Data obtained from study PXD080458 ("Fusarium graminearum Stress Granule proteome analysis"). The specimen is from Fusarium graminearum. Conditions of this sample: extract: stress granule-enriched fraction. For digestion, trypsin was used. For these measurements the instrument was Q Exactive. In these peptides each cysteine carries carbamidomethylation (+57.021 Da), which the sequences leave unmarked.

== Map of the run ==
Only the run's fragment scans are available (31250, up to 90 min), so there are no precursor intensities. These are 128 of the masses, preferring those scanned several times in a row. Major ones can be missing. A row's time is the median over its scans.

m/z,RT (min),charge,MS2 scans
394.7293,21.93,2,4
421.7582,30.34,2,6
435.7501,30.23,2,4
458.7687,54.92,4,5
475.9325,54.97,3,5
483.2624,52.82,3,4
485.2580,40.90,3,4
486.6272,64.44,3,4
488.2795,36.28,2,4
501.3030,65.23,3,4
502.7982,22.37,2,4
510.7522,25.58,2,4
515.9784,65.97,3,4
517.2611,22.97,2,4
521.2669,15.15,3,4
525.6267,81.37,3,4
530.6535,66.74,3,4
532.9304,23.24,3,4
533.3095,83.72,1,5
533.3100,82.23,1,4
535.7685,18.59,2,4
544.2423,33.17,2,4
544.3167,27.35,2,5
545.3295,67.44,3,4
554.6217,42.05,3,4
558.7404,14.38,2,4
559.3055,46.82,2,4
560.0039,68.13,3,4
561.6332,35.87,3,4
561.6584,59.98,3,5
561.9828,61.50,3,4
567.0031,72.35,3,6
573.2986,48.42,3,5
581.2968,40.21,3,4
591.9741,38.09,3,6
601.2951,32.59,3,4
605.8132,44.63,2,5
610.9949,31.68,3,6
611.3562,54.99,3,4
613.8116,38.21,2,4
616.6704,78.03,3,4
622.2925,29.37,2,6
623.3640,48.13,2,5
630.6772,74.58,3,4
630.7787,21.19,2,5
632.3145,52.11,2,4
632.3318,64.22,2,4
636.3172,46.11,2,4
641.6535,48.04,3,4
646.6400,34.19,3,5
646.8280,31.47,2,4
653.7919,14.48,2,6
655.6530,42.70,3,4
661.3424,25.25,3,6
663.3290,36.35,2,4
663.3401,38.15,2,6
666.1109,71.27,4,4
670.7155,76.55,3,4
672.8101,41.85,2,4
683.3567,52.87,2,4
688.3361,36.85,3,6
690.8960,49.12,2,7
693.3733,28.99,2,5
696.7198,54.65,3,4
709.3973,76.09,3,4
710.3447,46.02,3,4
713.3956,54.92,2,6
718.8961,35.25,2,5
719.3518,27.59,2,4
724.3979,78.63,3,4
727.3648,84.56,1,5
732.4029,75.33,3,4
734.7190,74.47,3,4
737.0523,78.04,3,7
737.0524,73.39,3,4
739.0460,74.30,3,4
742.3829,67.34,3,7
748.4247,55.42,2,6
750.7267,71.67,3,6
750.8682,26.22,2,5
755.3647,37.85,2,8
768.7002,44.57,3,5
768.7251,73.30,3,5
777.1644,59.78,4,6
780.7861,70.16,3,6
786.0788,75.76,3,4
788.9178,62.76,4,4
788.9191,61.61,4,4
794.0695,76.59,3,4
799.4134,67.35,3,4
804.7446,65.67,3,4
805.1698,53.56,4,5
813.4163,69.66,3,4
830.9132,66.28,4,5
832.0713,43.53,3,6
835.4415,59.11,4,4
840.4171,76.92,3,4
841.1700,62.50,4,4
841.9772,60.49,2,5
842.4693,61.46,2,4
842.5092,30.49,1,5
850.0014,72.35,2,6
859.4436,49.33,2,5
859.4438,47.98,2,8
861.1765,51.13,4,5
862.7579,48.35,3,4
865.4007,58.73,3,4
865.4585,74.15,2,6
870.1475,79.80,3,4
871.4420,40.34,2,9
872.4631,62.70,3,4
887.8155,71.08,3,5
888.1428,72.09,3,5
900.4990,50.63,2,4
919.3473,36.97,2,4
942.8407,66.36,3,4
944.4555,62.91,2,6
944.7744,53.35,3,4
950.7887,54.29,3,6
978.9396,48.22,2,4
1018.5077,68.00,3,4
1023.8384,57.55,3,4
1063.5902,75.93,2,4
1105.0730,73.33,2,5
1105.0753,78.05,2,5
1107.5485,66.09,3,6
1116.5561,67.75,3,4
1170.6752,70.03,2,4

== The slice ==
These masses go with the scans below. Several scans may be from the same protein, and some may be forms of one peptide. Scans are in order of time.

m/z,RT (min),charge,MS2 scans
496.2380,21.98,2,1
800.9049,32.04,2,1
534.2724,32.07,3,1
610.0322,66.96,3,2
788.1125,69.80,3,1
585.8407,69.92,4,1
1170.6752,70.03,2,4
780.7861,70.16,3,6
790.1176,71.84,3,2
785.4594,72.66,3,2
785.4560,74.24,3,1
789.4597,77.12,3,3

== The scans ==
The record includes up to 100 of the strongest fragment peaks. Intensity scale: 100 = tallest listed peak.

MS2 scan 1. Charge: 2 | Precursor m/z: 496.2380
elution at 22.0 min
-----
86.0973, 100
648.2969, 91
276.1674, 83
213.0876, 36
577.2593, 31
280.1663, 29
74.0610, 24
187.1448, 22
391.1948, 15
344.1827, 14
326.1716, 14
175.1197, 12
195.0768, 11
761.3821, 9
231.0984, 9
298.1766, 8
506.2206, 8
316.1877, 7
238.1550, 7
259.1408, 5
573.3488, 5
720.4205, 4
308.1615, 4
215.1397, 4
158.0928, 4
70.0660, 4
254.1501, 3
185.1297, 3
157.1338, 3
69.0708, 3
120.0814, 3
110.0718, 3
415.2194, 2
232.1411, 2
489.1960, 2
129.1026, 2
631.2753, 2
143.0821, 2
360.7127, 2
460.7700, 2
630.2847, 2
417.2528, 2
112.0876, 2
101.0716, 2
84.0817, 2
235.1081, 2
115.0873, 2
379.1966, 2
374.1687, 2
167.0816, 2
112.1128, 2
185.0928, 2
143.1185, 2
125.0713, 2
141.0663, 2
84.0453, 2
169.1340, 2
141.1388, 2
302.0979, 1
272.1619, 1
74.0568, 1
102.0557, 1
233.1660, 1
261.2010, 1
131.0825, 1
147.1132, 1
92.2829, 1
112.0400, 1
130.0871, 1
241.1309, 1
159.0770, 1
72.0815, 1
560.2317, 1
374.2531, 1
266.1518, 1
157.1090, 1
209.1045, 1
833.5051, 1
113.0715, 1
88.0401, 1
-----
Assignments: 175.1197 (y1 +R), 276.1674 (y2 +T), 391.1948 (y3 +D), 506.2206 (y4 +D), 577.2593 (y5 +A), 648.2969 (y6 +A), 761.3821 (y7 +I), 231.0984 (b2 +(+42.01)-ST), 344.1827 (b3 +I), 415.2194 (b4 +A), 157.1090 (y1-H2O), 158.0928 (y1-NH3), 259.1408 (y2-NH3), 374.1687 (y3-NH3), 489.1960 (y4-NH3), 560.2317 (y5-NH3), 630.2847 (y6-H2O), 631.2753 (y6-NH3), 213.0876 (b2-H2O), 326.1716 (b3-H2O), 102.0557 (a1), 316.1877 (a3), 115.0873 (int. AA-CO), 143.0821 (int. AA), 157.1338 (int. IA-CO), 185.1297 (int. IA), 187.1448 (int. TI-CO), 215.1397 (int. TI), 302.0979 (int. ADD), 74.0610 (imm T), 86.0973 (imm L/I), 88.0401 (imm D), 112.0876 (imm R-NH3)
Proposed peptide: (+42.01)-STIAADDTR
Assignment confidence: 99%
Runners-up: none

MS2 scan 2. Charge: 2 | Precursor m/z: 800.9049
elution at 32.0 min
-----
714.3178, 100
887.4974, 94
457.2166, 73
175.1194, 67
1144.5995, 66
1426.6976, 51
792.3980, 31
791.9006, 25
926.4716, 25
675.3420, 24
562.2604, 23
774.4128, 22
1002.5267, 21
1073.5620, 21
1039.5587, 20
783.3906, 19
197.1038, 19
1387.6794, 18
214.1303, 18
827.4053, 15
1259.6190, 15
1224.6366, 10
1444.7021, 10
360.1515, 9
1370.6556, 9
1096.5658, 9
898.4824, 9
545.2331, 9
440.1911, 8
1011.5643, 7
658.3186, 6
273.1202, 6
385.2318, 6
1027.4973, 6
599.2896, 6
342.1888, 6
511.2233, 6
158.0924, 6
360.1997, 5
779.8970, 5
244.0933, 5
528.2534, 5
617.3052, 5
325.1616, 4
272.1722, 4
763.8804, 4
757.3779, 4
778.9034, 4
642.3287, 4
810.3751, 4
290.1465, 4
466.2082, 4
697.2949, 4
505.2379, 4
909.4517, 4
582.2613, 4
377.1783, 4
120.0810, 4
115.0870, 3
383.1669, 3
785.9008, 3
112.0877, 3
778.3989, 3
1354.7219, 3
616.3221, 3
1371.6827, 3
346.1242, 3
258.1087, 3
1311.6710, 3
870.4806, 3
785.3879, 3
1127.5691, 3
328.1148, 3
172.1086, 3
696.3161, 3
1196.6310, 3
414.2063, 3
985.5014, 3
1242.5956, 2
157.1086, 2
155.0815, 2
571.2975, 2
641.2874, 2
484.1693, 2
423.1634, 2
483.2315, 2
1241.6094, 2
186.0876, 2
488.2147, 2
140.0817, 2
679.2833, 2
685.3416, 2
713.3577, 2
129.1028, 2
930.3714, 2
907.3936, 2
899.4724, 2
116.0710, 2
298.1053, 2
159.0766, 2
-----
Assignments: 175.1194 (y1 +R), 290.1465 (y2 +D), 377.1783 (y3 +S), 505.2379 (y4 +Q), 562.2604 (y5 +G), 675.3420 (y6 +L), 774.4128 (y7 +V), 887.4974 (y8 +I), 1002.5267 (y9 +D), 1073.5620 (y10 +A), 1144.5995 (y11 +A), 1259.6190 (y12 +D), 1387.6794 (y13 +Q), 214.1303 (b2 +GR), 342.1888 (b3 +Q), 457.2166 (b4 +D), 528.2534 (b5 +A), 599.2896 (b6 +A), 714.3178 (b7 +D), 827.4053 (b8 +I), 414.2063 (b8++), 926.4716 (b9 +V), 1039.5587 (b10 +L), 1224.6366 (b12 +GQ), 1311.6710 (b13 +S), 1426.6976 (b14 +D), 157.1086 (y1-H2O), 158.0924 (y1-NH3), 273.1202 (y2-NH3), 360.1515 (y3-NH3), 488.2147 (y4-NH3), 545.2331 (y5-NH3), 658.3186 (y6-NH3), 985.5014 (y9-NH3), 1127.5691 (y11-NH3), 1241.6094 (y12-H2O), 1242.5956 (y12-NH3), 1370.6556 (y13-NH3), 685.3416 (y13-H2O++), 763.8804 (y14-NH3++), 197.1038 (b2-NH3), 325.1616 (b3-NH3), 440.1911 (b4-NH3), 511.2233 (b5-NH3), 582.2613 (b6-NH3), 697.2949 (b7-NH3), 810.3751 (b8-NH3), 909.4517 (b9-NH3), 571.2975 (a6), 898.4824 (a9), 1011.5643 (a10), 791.9006 (parent-H2O++), 792.3980 (parent-NH3++), 186.0876 (int. GQ), 244.0933 (int. QD), 258.1087 (int. DAA), 112.0877 (imm R-NH3)
Proposed peptide: GRQDAADIVLGQSDR
Assignment confidence: 99%
Runners-up: none

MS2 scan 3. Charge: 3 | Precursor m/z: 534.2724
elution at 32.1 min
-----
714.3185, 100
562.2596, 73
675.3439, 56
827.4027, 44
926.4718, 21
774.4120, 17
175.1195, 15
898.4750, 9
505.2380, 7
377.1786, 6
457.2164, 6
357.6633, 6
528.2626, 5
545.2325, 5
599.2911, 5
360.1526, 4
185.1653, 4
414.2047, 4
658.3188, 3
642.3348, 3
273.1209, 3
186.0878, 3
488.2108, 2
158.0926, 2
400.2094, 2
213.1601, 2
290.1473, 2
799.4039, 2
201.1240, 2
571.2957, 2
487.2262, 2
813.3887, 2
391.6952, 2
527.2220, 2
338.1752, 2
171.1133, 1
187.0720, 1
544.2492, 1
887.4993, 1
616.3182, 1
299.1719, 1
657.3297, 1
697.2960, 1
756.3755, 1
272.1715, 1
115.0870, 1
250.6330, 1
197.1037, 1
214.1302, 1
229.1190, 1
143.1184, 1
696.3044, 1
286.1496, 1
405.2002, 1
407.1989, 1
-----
Same neutral mass as scan 2, in a different charge state and at about the same time. Recurring here: scan 2's y1, y2, y3, y4, y5, y6, y7 and y8.
Assignments: 175.1195 (y1 +R), 290.1473 (y2 +D), 377.1786 (y3 +S), 505.2380 (y4 +Q), 562.2596 (y5 +G), 675.3439 (y6 +L), 338.1752 (y6++), 774.4120 (y7 +V), 887.4993 (y8 +I), 214.1302 (b2 +GR), 457.2164 (b4 +QD), 599.2911 (b6 +AA), 714.3185 (b7 +D), 357.6633 (b7++), 827.4027 (b8 +I), 414.2047 (b8++), 926.4718 (b9 +V), 158.0926 (y1-NH3), 273.1209 (y2-NH3), 360.1526 (y3-NH3), 487.2262 (y4-H2O), 488.2108 (y4-NH3), 544.2492 (y5-H2O), 545.2325 (y5-NH3), 657.3297 (y6-H2O), 658.3188 (y6-NH3), 197.1037 (b2-NH3), 696.3044 (b7-H2O), 697.2960 (b7-NH3), 405.2002 (b8-H2O++), 571.2957 (a6), 799.4039 (a8), 898.4750 (a9), 143.1184 (int. LG-CO), 171.1133 (int. LG), 185.1653 (int. IV-CO), 186.0878 (int. GQ), 187.0720 (int. DA), 201.1240 (int. DI-CO), 213.1601 (int. IV), 229.1190 (int. DI), 299.1719 (int. LGQ)
Proposed peptide: GRQDAADIVLGQSDR
Assignment confidence: 99%
Runners-up: none

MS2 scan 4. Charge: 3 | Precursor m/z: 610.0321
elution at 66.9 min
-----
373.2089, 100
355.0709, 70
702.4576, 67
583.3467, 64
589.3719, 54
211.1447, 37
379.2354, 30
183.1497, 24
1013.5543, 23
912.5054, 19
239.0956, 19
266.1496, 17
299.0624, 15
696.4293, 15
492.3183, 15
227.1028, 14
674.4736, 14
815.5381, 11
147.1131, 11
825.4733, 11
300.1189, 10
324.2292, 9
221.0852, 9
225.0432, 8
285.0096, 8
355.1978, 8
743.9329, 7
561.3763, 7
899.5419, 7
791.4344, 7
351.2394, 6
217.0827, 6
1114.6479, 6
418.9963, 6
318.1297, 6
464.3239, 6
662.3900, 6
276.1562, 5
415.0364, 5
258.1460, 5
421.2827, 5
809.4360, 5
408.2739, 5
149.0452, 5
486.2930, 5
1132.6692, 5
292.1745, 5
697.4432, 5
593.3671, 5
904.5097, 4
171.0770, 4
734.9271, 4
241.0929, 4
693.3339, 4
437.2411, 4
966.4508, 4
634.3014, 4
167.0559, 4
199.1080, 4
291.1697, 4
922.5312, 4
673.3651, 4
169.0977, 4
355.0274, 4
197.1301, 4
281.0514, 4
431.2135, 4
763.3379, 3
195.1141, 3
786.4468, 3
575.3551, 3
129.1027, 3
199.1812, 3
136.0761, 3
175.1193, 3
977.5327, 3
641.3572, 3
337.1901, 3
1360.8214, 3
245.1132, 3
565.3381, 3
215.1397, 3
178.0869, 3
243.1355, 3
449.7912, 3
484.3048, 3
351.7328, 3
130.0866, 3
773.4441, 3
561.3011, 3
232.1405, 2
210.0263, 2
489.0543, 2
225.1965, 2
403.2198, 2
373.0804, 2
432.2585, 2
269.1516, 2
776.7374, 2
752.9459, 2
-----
Assignments: 147.1131 (y1 +K), 276.1562 (y2 +E), 373.2089 (y3 +P), 486.2930 (y4 +L), 583.3467 (y5 +P), 292.1745 (y5++), 696.4293 (y6 +I), 825.4733 (y7 +E), 912.5054 (y8 +S), 1013.5543 (y9 +T), 211.1447 (b2 +PL), 324.2292 (b3 +I), 421.2827 (b4 +P), 589.3719 (b6 +PA), 702.4576 (b7 +L), 815.5381 (b8 +L), 1132.6692 (b11 +TSE), 129.1027 (y1-H2O), 130.0866 (y1-NH3), 258.1460 (y2-H2O), 355.1978 (y3-H2O), 565.3381 (y5-H2O), 743.9329 (y14-H2O++), 1114.6479 (b11-H2O), 183.1497 (a2), 561.3763 (a6), 169.0977 (int. PA), 195.1141 (int. PP), 197.1301 (int. LT-H2O), 199.1080 (int. PE-CO), 215.1397 (int. LT), 217.0827 (int. SE), 227.1028 (int. PE), 243.1355 (int. EI), 266.1496 (int. PPA), 300.1189 (int. TSE-H2O), 318.1297 (int. TSE), 379.2354 (int. IPPA), 431.2135 (int. LTSE), 437.2411 (int. PLPE), 492.3183 (int. PPALL), 593.3671 (int. PPALLT)
Proposed peptide: PLIPPALLTSEIPLPEK
Assignment confidence: 99%
Runners-up: none

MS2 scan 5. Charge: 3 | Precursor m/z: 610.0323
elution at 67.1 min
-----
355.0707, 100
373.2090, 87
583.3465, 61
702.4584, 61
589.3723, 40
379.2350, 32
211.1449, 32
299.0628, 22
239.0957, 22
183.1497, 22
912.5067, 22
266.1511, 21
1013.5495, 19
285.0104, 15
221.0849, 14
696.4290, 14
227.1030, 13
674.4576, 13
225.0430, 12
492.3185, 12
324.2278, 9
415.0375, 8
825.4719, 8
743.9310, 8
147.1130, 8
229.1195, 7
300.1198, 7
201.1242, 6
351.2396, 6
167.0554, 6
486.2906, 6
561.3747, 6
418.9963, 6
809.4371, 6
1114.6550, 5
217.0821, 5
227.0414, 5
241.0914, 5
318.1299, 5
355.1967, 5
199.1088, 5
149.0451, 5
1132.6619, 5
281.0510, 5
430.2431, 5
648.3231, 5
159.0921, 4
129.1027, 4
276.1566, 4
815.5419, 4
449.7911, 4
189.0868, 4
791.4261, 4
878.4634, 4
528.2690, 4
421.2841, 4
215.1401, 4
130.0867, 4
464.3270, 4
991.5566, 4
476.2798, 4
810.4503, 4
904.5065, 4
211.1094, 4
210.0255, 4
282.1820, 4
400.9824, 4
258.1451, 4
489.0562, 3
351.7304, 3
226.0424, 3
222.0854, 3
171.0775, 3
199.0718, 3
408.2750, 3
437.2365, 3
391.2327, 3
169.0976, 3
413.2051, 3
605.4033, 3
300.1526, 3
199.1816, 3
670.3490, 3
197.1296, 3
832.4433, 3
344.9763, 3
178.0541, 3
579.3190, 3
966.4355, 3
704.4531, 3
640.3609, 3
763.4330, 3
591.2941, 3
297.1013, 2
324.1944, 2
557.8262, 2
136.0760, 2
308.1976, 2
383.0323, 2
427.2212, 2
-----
The same precursor as scan 4 and at about the same time. The peaks in common include that scan's y2, y3, y4, y5, y6, y7, y8 and y9.
Assignments: 147.1130 (y1 +K), 276.1566 (y2 +E), 373.2090 (y3 +P), 486.2906 (y4 +L), 583.3465 (y5 +P), 696.4290 (y6 +I), 825.4719 (y7 +E), 912.5067 (y8 +S), 1013.5495 (y9 +T), 211.1449 (b2 +PL), 324.2278 (b3 +I), 421.2841 (b4 +P), 589.3723 (b6 +PA), 702.4584 (b7 +L), 815.5419 (b8 +L), 1132.6619 (b11 +TSE), 129.1027 (y1-H2O), 130.0867 (y1-NH3), 258.1451 (y2-H2O), 355.1967 (y3-H2O), 743.9310 (y14-H2O++), 1114.6550 (b11-H2O), 183.1497 (a2), 561.3747 (a6), 674.4576 (a7), 169.0976 (int. PA), 171.0775 (int. TS-H2O), 189.0868 (int. TS), 197.1296 (int. LT-H2O), 199.0718 (int. SE-H2O), 199.1088 (int. PE-CO), 215.1401 (int. LT), 217.0821 (int. SE), 227.1030 (int. PE), 266.1511 (int. PPA), 282.1820 (int. PAL), 300.1198 (int. TSE-H2O), 308.1976 (int. IPP), 318.1299 (int. TSE), 379.2350 (int. IPPA), 427.2212 (int. SEIP), 492.3185 (int. PPALL)
Proposed peptide: PLIPPALLTSEIPLPEK
Assignment confidence: 99%
Runners-up: none

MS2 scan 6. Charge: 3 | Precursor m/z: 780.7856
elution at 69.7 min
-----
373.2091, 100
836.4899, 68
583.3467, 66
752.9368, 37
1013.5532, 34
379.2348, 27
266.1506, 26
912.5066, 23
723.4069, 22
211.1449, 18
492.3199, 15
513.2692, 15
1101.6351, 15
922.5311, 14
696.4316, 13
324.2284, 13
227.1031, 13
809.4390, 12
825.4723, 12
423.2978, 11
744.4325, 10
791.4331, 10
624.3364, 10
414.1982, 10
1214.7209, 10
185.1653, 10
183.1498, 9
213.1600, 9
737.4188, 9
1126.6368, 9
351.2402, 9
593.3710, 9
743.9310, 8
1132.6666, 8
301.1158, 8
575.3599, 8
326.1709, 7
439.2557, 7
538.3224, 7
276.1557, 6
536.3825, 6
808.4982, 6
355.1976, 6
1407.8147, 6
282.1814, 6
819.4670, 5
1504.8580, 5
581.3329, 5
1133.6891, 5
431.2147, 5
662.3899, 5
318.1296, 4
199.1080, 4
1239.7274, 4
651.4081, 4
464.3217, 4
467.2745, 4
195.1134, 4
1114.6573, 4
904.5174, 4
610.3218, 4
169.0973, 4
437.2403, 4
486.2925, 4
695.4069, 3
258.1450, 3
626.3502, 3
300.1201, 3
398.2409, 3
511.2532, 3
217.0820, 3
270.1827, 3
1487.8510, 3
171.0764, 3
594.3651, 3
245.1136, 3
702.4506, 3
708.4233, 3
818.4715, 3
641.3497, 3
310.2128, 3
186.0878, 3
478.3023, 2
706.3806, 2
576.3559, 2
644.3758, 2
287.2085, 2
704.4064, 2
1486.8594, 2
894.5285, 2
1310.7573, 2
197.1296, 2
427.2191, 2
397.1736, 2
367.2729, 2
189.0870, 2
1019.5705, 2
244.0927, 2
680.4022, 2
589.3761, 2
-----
Against scan 5, the neutral mass is about 512.26 Da heavier. Recurring here: that scan's y2, y3, y4, y5, y6, y7, y8 and y9. Moved by the same mass: scan 5's b2 to 723.4069 (b7 here), b3 to 836.4899 (b8 here), b6 to 1101.6351 (b11 here), b7 to 1214.7209 (b12 here).
Assignments: 276.1557 (y2 +EK), 373.2091 (y3 +P), 486.2925 (y4 +L), 583.3467 (y5 +P), 696.4316 (y6 +I), 825.4723 (y7 +E), 912.5066 (y8 +S), 1013.5532 (y9 +T), 1126.6368 (y10 +L), 1239.7274 (y11 +L), 1310.7573 (y12 +A), 1407.8147 (y13 +P), 704.4064 (y13++), 1504.8580 (y14 +P), 752.9368 (y14++), 213.1600 (b2 +VL), 270.1827 (b3 +G), 398.2409 (b4 +Q), 513.2692 (b5 +D), 610.3218 (b6 +P), 723.4069 (b7 +L), 836.4899 (b8 +I), 1101.6351 (b11 +PPA), 1214.7209 (b12 +L), 258.1450 (y2-H2O), 355.1976 (y3-H2O), 695.4069 (y13-H2O++), 1486.8594 (y14-H2O), 1487.8510 (y14-NH3), 743.9310 (y14-H2O++), 706.3806 (b7-NH3), 818.4715 (b8-H2O), 819.4670 (b8-NH3), 185.1653 (a2), 808.4982 (a8), 169.0973 (int. PA), 171.0764 (int. TS-H2O), 183.1498 (int. PL-CO), 186.0878 (int. GQ), 189.0870 (int. TS), 195.1134 (int. PP), 199.1080 (int. PE-CO), 211.1449 (int. PL), 217.0820 (int. SE), 227.1031 (int. PE), 244.0927 (int. QD), 266.1506 (int. PPA), 282.1814 (int. PAL), 300.1201 (int. TSE-H2O), 301.1158 (int. GQD), 318.1296 (int. TSE), 324.2284 (int. PLI), 326.1709 (int. DPL), 379.2348 (int. IPPA), 414.1982 (int. LGQD), 427.2191 (int. SEIP), 431.2147 (int. LTSE), 437.2403 (int. PLPE), 439.2557 (int. DPLI), 492.3199 (int. PPALL), 589.3761 (int. PLIPPA), 593.3710 (int. PPALLT), 744.4325 (y14-H2O++ iso1)
Proposed peptide: VLGQDPLIPPALLTSEIPLPEK
Assignment confidence: 99%
Runners-up: none

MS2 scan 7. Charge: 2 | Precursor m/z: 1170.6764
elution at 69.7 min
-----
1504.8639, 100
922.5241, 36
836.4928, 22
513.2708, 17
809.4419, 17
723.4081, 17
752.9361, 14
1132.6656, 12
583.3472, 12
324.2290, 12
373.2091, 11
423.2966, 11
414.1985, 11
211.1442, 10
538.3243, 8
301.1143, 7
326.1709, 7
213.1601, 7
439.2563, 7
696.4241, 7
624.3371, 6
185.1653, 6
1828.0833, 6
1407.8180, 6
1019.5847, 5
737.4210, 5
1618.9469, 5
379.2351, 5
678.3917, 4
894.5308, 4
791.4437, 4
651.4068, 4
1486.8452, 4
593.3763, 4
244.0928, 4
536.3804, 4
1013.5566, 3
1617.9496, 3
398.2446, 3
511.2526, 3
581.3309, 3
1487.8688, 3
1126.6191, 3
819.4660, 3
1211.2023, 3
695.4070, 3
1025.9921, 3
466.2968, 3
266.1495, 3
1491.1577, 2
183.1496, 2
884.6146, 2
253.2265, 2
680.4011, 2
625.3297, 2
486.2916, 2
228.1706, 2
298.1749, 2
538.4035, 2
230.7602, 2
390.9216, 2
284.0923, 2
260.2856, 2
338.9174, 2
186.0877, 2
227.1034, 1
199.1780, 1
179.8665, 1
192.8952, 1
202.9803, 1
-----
Same neutral mass as scan 6, in a different charge state and at about the same time. The peaks in common include scan 6's y4, y5, y6, y9, y10, y13, y14 and y14++.
Assignments: 373.2091 (y3 +PEK), 486.2916 (y4 +L), 583.3472 (y5 +P), 696.4241 (y6 +I), 1013.5566 (y9 +TSE), 1126.6191 (y10 +L), 1407.8180 (y13 +PAL), 1504.8639 (y14 +P), 752.9361 (y14++), 1617.9496 (y15 +I), 1828.0833 (y17 +PL), 213.1601 (b2 +VL), 398.2446 (b4 +GQ), 513.2708 (b5 +D), 723.4081 (b7 +PL), 836.4928 (b8 +I), 695.4070 (y13-H2O++), 1486.8452 (y14-H2O), 819.4660 (b8-NH3), 185.1653 (a2), 183.1496 (int. PL-CO), 186.0877 (int. GQ), 211.1442 (int. PL), 227.1034 (int. PE), 244.0928 (int. QD), 266.1495 (int. PPA), 301.1143 (int. GQD), 324.2290 (int. PLI), 326.1709 (int. DPL), 379.2351 (int. IPPA), 414.1985 (int. LGQD), 439.2563 (int. DPLI), 1618.9469 (y15 iso1)
Proposed peptide: VLGQDPLIPPALLTSEIPLPEK
Assignment confidence: 99%
Runners-up: none

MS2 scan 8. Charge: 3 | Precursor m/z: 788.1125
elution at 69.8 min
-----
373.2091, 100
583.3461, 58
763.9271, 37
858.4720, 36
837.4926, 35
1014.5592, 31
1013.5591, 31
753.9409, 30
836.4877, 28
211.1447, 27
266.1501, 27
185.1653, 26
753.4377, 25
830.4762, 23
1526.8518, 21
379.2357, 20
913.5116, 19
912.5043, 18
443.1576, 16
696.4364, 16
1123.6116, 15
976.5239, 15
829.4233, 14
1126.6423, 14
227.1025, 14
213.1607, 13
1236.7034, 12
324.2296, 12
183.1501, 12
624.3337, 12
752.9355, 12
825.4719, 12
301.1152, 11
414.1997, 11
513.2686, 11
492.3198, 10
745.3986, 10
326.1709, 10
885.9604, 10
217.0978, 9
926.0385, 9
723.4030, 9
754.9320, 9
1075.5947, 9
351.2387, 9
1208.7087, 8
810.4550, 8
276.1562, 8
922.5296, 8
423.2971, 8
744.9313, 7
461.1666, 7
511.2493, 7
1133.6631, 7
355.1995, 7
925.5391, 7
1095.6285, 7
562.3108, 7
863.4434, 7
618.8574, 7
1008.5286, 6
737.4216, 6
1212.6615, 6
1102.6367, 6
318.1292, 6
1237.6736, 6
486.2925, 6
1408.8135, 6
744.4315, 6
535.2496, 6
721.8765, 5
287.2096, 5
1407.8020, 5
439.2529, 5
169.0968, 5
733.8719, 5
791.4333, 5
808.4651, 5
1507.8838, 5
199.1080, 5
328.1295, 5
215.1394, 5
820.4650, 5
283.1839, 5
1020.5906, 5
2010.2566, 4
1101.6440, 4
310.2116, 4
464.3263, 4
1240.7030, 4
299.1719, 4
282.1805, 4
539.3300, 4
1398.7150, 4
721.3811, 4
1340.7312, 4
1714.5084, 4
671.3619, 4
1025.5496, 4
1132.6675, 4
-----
Assignments: nothing assigned
Proposed peptide: unknown

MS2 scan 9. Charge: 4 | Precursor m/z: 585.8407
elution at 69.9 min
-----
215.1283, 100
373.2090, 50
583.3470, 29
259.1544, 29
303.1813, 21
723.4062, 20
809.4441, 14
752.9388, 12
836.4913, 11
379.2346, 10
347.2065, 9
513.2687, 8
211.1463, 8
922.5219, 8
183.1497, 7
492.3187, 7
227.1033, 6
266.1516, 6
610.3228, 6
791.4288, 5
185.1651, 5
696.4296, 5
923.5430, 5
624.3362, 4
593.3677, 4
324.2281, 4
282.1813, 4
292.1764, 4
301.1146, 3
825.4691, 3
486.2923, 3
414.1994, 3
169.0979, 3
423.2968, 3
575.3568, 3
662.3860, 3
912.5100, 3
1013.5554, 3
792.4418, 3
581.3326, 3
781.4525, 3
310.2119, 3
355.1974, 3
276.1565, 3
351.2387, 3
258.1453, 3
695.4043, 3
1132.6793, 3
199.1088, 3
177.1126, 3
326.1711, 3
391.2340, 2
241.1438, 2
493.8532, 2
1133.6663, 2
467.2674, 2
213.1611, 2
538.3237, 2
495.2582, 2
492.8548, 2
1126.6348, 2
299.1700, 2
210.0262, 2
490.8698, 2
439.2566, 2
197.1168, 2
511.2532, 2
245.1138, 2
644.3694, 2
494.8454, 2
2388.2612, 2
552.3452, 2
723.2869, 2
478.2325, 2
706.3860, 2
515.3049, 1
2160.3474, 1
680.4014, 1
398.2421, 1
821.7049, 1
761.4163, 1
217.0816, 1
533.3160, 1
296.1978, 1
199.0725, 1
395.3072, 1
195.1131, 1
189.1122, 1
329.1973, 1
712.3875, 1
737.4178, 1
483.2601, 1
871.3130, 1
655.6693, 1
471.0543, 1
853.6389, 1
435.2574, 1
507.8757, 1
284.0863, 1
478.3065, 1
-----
The same neutral mass as scan 6, in a different charge state and at about the same time. Recurring here: scan 6's y4, y5, y6, y7, y8, y9, y10 and y14++.
Assignments: 276.1565 (y2 +EK), 373.2090 (y3 +P), 486.2923 (y4 +L), 583.3470 (y5 +P), 292.1764 (y5++), 696.4296 (y6 +I), 825.4691 (y7 +E), 912.5100 (y8 +S), 1013.5554 (y9 +T), 1126.6348 (y10 +L), 752.9388 (y14++), 213.1611 (b2 +VL), 398.2421 (b4 +GQ), 513.2687 (b5 +D), 610.3228 (b6 +P), 723.4062 (b7 +L), 836.4913 (b8 +I), 258.1453 (y2-H2O), 355.1974 (y3-H2O), 695.4043 (y13-H2O++), 495.2582 (b5-H2O), 706.3860 (b7-NH3), 185.1651 (a2), 266.1516 (int. PPA), 282.1813 (int. PAL), 299.1700 (int. LGQ), 301.1146 (int. GQD), 324.2281 (int. PLI), 326.1711 (int. DPL), 379.2346 (int. IPPA), 414.1994 (int. LGQD), 439.2566 (int. DPLI), 492.3187 (int. PPALL), 593.3677 (int. PPALLT)
Proposed peptide: VLGQDPLIPPALLTSEIPLPEK
Assignment confidence: 99%
Runners-up: none

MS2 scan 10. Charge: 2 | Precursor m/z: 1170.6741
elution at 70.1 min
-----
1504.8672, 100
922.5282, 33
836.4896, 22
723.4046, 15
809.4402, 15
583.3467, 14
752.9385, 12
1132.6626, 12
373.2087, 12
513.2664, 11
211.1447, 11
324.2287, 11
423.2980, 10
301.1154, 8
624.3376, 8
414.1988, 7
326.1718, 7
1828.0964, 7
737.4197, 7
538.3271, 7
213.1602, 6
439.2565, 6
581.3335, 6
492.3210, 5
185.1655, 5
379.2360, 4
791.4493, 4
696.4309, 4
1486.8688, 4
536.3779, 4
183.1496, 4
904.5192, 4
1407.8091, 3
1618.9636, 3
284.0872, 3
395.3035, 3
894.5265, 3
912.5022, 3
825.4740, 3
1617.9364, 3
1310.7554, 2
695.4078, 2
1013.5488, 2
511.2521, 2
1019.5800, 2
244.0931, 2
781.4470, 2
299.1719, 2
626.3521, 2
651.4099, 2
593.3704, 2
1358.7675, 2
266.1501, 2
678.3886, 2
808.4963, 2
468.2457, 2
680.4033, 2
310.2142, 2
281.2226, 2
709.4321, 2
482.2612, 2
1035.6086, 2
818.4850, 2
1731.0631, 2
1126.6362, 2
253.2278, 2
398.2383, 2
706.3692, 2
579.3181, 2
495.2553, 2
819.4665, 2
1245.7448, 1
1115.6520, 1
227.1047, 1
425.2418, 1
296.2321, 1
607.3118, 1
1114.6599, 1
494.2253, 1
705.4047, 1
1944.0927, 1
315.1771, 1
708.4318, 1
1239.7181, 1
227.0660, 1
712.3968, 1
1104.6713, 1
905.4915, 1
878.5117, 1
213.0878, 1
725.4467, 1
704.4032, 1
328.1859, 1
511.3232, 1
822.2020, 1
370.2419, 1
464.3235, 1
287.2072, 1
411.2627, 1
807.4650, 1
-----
Same neutral mass as scan 9, at another charge and at about the same time. Shared peaks include scan 9's y3, y5, y6, y7, y8, y9, y10 and y14++.
Assignments: 373.2087 (y3 +PEK), 583.3467 (y5 +PL), 696.4309 (y6 +I), 825.4740 (y7 +E), 912.5022 (y8 +S), 1013.5488 (y9 +T), 1126.6362 (y10 +L), 1239.7181 (y11 +L), 1310.7554 (y12 +A), 1407.8091 (y13 +P), 704.4032 (y13++), 1504.8672 (y14 +P), 752.9385 (y14++), 1617.9364 (y15 +I), 1828.0964 (y17 +PL), 213.1602 (b2 +VL), 398.2383 (b4 +GQ), 513.2664 (b5 +D), 723.4046 (b7 +PL), 836.4896 (b8 +I), 807.4650 (y7-H2O), 695.4078 (y13-H2O++), 1486.8688 (y14-H2O), 495.2553 (b5-H2O), 706.3692 (b7-NH3), 818.4850 (b8-H2O), 819.4665 (b8-NH3), 185.1655 (a2), 808.4963 (a8), 183.1496 (int. PL-CO), 211.1447 (int. PL), 213.0878 (int. DP), 227.1047 (int. PE), 244.0931 (int. QD), 266.1501 (int. PPA), 299.1719 (int. LGQ), 301.1154 (int. GQD), 324.2287 (int. PLI), 326.1718 (int. DPL), 379.2360 (int. IPPA), 414.1988 (int. LGQD), 439.2565 (int. DPLI), 492.3210 (int. PPALL), 593.3704 (int. PPALLT)
Proposed peptide: VLGQDPLIPPALLTSEIPLPEK
Assignment confidence: 99%
Runners-up: none

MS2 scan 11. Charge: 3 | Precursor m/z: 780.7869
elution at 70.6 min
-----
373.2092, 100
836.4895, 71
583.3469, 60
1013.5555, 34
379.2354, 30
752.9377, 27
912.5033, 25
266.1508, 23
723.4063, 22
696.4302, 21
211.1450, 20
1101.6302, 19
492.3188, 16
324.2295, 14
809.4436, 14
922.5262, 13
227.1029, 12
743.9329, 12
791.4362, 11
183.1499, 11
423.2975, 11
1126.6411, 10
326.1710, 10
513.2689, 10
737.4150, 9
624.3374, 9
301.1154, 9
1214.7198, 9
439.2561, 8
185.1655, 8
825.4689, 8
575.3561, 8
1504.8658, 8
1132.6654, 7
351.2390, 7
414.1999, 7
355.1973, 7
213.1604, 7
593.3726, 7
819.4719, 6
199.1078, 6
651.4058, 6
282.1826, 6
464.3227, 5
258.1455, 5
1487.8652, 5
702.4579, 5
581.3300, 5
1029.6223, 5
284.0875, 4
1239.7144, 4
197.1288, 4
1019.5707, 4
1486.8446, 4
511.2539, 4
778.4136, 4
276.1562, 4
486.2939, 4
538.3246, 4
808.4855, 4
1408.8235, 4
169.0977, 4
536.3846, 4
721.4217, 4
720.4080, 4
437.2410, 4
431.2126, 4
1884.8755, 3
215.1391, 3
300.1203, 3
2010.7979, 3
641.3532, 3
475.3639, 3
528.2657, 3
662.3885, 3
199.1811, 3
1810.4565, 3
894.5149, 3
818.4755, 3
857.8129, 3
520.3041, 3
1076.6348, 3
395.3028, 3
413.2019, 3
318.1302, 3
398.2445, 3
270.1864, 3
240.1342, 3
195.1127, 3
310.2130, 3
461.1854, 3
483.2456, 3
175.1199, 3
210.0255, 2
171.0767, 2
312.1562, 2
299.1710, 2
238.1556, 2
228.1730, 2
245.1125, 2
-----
Same neutral mass as scan 7, in a different charge state. The peaks in common include scan 7's y3, y4, y5, y6, y9, y10, y14 and y14++.
Assignments: 276.1562 (y2 +EK), 373.2092 (y3 +P), 486.2939 (y4 +L), 583.3469 (y5 +P), 696.4302 (y6 +I), 825.4689 (y7 +E), 912.5033 (y8 +S), 1013.5555 (y9 +T), 1126.6411 (y10 +L), 1239.7144 (y11 +L), 1504.8658 (y14 +PPA), 752.9377 (y14++), 213.1604 (b2 +VL), 398.2445 (b4 +GQ), 513.2689 (b5 +D), 723.4063 (b7 +PL), 836.4895 (b8 +I), 1101.6302 (b11 +PPA), 1214.7198 (b12 +L), 258.1455 (y2-H2O), 355.1973 (y3-H2O), 1486.8446 (y14-H2O), 743.9329 (y14-H2O++), 818.4755 (b8-H2O), 185.1655 (a2), 169.0977 (int. PA), 183.1499 (int. PL-CO), 195.1127 (int. PP), 197.1288 (int. LT-H2O), 199.1078 (int. PE-CO), 211.1450 (int. PL), 215.1391 (int. LT), 227.1029 (int. PE), 266.1508 (int. PPA), 282.1826 (int. PAL), 299.1710 (int. LGQ), 300.1203 (int. TSE-H2O), 301.1154 (int. GQD), 318.1302 (int. TSE), 324.2295 (int. PLI), 326.1710 (int. DPL), 379.2354 (int. IPPA), 414.1999 (int. LGQD), 431.2126 (int. LTSE), 437.2410 (int. PLPE), 439.2561 (int. DPLI), 492.3188 (int. PPALL)
Proposed peptide: VLGQDPLIPPALLTSEIPLPEK
Assignment confidence: 99%
Runners-up: none

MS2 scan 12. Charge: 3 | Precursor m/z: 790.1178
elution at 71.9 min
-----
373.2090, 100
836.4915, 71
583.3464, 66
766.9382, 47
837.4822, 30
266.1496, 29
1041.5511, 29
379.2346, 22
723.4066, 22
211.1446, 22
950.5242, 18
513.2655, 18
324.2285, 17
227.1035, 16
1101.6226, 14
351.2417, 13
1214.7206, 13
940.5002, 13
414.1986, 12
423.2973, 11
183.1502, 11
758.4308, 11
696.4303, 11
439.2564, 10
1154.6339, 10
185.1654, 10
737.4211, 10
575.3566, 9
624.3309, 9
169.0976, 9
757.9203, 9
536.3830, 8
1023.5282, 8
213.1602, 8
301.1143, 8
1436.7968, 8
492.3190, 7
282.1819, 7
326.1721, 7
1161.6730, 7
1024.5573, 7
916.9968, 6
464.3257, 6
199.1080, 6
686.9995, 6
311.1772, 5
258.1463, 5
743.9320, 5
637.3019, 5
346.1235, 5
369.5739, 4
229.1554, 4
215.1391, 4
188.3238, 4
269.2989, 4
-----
Relative to scan 11, this peptide measures about 27.99 Da heavier. Recurring here: scan 11's b5, b7, b8, b11, b12, y3, y5 and y6. Shifted by that mass, divided by the ion's charge: scan 11's y8 to 940.5002, y9 to 1041.5511, y10 to 1154.6339, y14++ to 766.9382.
Assignments: 373.2090 (y3 +PEK), 583.3464 (y5 +PL), 696.4303 (y6 +I), 940.5002 (y8 +S(+27.99)E), 1041.5511 (y9 +T), 1154.6339 (y10 +L), 766.9382 (y14++), 213.1602 (b2 +VL), 513.2655 (b5 +GQD), 723.4066 (b7 +PL), 836.4915 (b8 +I), 1101.6226 (b11 +PPA), 1214.7206 (b12 +L), 258.1463 (y2-H2O), 1023.5282 (y9-H2O), 757.9203 (y14-H2O++), 185.1654 (a2), 169.0976 (int. PA), 183.1502 (int. PL-CO), 199.1080 (int. PE-CO), 211.1446 (int. PL), 215.1391 (int. LT), 227.1035 (int. PE), 266.1496 (int. PPA), 282.1819 (int. PAL), 301.1143 (int. GQD), 324.2285 (int. PLI), 326.1721 (int. DPL), 346.1235 (int. TS(+27.99)E), 379.2346 (int. IPPA), 414.1986 (int. LGQD), 439.2564 (int. DPLI), 492.3190 (int. PPALL)
Proposed peptide: VLGQDPLIPPALLTS(+27.99)EIPLPEK
Assignment confidence: 85%
Runners-up: none

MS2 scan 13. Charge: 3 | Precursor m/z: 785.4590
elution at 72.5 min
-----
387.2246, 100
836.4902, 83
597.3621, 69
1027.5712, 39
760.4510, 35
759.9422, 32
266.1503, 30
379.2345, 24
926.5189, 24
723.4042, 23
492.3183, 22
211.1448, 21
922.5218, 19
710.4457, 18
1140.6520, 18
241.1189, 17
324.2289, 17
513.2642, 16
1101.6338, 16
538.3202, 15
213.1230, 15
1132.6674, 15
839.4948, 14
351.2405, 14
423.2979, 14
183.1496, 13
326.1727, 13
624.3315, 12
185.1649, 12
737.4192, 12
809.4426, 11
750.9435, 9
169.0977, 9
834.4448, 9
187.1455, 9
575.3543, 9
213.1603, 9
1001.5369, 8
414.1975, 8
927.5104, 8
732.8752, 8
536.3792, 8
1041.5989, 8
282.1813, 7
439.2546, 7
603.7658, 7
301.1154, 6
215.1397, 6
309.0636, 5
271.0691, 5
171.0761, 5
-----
Against scan 11, this peptide measures about 14.02 Da heavier. The peaks in common include that scan's b2, b5, b7, b8 and b11. Shifted by that mass: that scan's y3 to 387.2246, y5 to 597.3621, y6 to 710.4457, y7 to 839.4948, y8 to 926.5189.
Assignments: 387.2246 (y3 +PE(+14.02)K), 597.3621 (y5 +PL), 710.4457 (y6 +I), 839.4948 (y7 +E), 926.5189 (y8 +S), 1027.5712 (y9 +T), 1140.6520 (y10 +L), 759.9422 (y14++), 213.1603 (b2 +VL), 513.2642 (b5 +GQD), 723.4042 (b7 +PL), 836.4902 (b8 +I), 1101.6338 (b11 +PPA), 750.9435 (y14-H2O++), 185.1649 (a2), 169.0977 (int. PA), 183.1496 (int. PL-CO), 187.1455 (int. LT-CO), 211.1448 (int. PL), 213.1230 (int. PE(+14.02)-CO), 215.1397 (int. LT), 241.1189 (int. PE(+14.02)), 266.1503 (int. PPA), 282.1813 (int. PAL), 301.1154 (int. GQD), 324.2289 (int. PLI), 326.1727 (int. DPL), 379.2345 (int. IPPA), 414.1975 (int. LGQD), 439.2546 (int. DPLI), 492.3183 (int. PPALL)
Proposed peptide: VLGQDPLIPPALLTSEIPLPE(+14.02)K
Assignment confidence: 85%
Runners-up: none

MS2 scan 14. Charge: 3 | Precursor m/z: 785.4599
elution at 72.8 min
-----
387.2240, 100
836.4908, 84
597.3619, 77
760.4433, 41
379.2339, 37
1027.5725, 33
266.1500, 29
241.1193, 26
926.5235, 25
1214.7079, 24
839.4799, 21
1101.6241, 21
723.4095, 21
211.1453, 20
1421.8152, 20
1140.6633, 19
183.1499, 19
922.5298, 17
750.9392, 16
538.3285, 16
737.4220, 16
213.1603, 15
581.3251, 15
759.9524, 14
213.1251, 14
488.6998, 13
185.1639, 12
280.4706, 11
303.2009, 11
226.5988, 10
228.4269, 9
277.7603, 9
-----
Same precursor as scan 13 and at about the same time. Recurring here: scan 13's b11, y3, y5, y7, y8, y9, y10 and y14++.
Assignments: 387.2240 (y3 +PE(+14.02)K), 597.3619 (y5 +PL), 839.4799 (y7 +EI), 926.5235 (y8 +S), 1027.5725 (y9 +T), 1140.6633 (y10 +L), 1421.8152 (y13 +PAL), 759.9524 (y14++ +P), 213.1603 (b2 +VL), 723.4095 (b7), 836.4908 (b8 +I), 1101.6241 (b11 +PPA), 1214.7079 (b12 +L), 750.9392 (y14-H2O++), 185.1639 (a2), 183.1499 (int. PL-CO), 211.1453 (int. PL), 213.1251 (int. PE(+14.02)-CO), 241.1193 (int. PE(+14.02)), 266.1500 (int. PPA), 379.2339 (int. IPPA)
Proposed peptide: VLGQDPLIPPALLTSEIPLPE(+14.02)K
Assignment confidence: 85%
Runners-up: none

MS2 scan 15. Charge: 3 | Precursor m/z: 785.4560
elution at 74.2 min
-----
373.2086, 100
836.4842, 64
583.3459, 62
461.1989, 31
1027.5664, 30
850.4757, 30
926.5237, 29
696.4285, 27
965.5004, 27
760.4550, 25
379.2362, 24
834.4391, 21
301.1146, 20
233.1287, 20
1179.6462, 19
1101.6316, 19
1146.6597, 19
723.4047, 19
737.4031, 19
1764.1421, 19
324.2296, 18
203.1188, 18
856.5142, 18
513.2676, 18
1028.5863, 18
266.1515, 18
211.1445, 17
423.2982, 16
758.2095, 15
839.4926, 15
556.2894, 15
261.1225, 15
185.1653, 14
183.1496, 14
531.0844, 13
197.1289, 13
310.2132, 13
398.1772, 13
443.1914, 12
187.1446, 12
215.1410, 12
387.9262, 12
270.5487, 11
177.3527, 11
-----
Assignments: 373.2086 (y3 +PEK), 583.3459 (y5 +PL), 696.4285 (y6 +I), 839.4926 (y7 +E(+14.02)), 926.5237 (y8 +S), 1027.5664 (y9 +T), 513.2676 (b5), 723.4047 (b7 +PL), 836.4842 (b8 +I), 1101.6316 (b11 +PPA), 185.1653 (a2), 183.1496 (int. PL-CO), 187.1446 (int. LT-CO), 197.1289 (int. LT-H2O), 211.1445 (int. PL), 215.1410 (int. LT), 266.1515 (int. PPA), 301.1146 (int. GQD), 324.2296 (int. PLI), 379.2362 (int. IPPA)
Proposed peptide: VLGQDPLIPPALLTSE(+14.02)IPLPEK
Assignment confidence: 40%
Runners-up: none

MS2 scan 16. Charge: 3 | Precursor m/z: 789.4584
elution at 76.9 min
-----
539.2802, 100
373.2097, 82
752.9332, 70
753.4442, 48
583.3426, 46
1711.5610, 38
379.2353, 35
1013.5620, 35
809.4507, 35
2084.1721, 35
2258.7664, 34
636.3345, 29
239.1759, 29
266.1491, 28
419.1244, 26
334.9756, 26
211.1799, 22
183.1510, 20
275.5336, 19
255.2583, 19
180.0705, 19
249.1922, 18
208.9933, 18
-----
Assignments: 373.2097 (y3 +PEK), 583.3426 (y5 +PL), 1013.5620 (y9), 752.9332 (y14++), 239.1759 (b2 +(+26.02)-VL), 539.2802 (b5 +GQD), 636.3345 (b6 +P), 211.1799 (a2), 266.1491 (int. PPA), 379.2353 (int. IPPA)
Proposed peptide: (+26.02)-VLGQDPLIPPALLTSEIPLPEK
Assignment confidence: 40%
Runners-up: none

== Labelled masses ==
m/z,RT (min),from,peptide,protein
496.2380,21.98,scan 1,(+42.01)-STIAADDTR,Phospho-2-dehydro-3-deoxyheptonate aldolase (A0A4E9D1C3)
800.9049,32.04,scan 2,GRQDAADIVLGQSDR,Phospho-2-dehydro-3-deoxyheptonate aldolase (A0A4E9D1C3)
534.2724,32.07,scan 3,GRQDAADIVLGQSDR,Phospho-2-dehydro-3-deoxyheptonate aldolase (A0A4E9D1C3)
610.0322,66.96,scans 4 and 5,PLIPPALLTSEIPLPEK,Phospho-2-dehydro-3-deoxyheptonate aldolase (A0A4E9D1C3)
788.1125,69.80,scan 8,unassigned,-
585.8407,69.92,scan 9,VLGQDPLIPPALLTSEIPLPEK,Phospho-2-dehydro-3-deoxyheptonate aldolase (A0A4E9D1C3)
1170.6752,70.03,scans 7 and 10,VLGQDPLIPPALLTSEIPLPEK,Phospho-2-dehydro-3-deoxyheptonate aldolase (A0A4E9D1C3)
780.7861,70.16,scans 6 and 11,VLGQDPLIPPALLTSEIPLPEK,Phospho-2-dehydro-3-deoxyheptonate aldolase (A0A4E9D1C3)
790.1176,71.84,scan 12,VLGQDPLIPPALLTS(+27.99)EIPLPEK,Phospho-2-dehydro-3-deoxyheptonate aldolase (A0A4E9D1C3)
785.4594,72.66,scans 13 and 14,VLGQDPLIPPALLTSEIPLPE(+14.02)K,Phospho-2-dehydro-3-deoxyheptonate aldolase (A0A4E9D1C3)
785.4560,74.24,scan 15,VLGQDPLIPPALLTSE(+14.02)IPLPEK (only a guess),"Phospho-2-dehydro-3-deoxyheptonate aldolase (A0A4E9D1C3), if the peptide is right"
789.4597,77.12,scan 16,(+26.02)-VLGQDPLIPPALLTSEIPLPEK (only a guess),"Phospho-2-dehydro-3-deoxyheptonate aldolase (A0A4E9D1C3), if the peptide is right"

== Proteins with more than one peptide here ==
- Scans 1, 2, 3, 4, 5, 6, 7, 9, 10, 11, 12, 13 and 14: 4 peptides of Phospho-2-dehydro-3-deoxyheptonate aldolase (FUG_LOCUS829, A0A4E9D1C3, Gibberella zeae). These scans cover residues 2-32 and 40-54 of its 358 residues. Scans 15 and 16 may belong here too.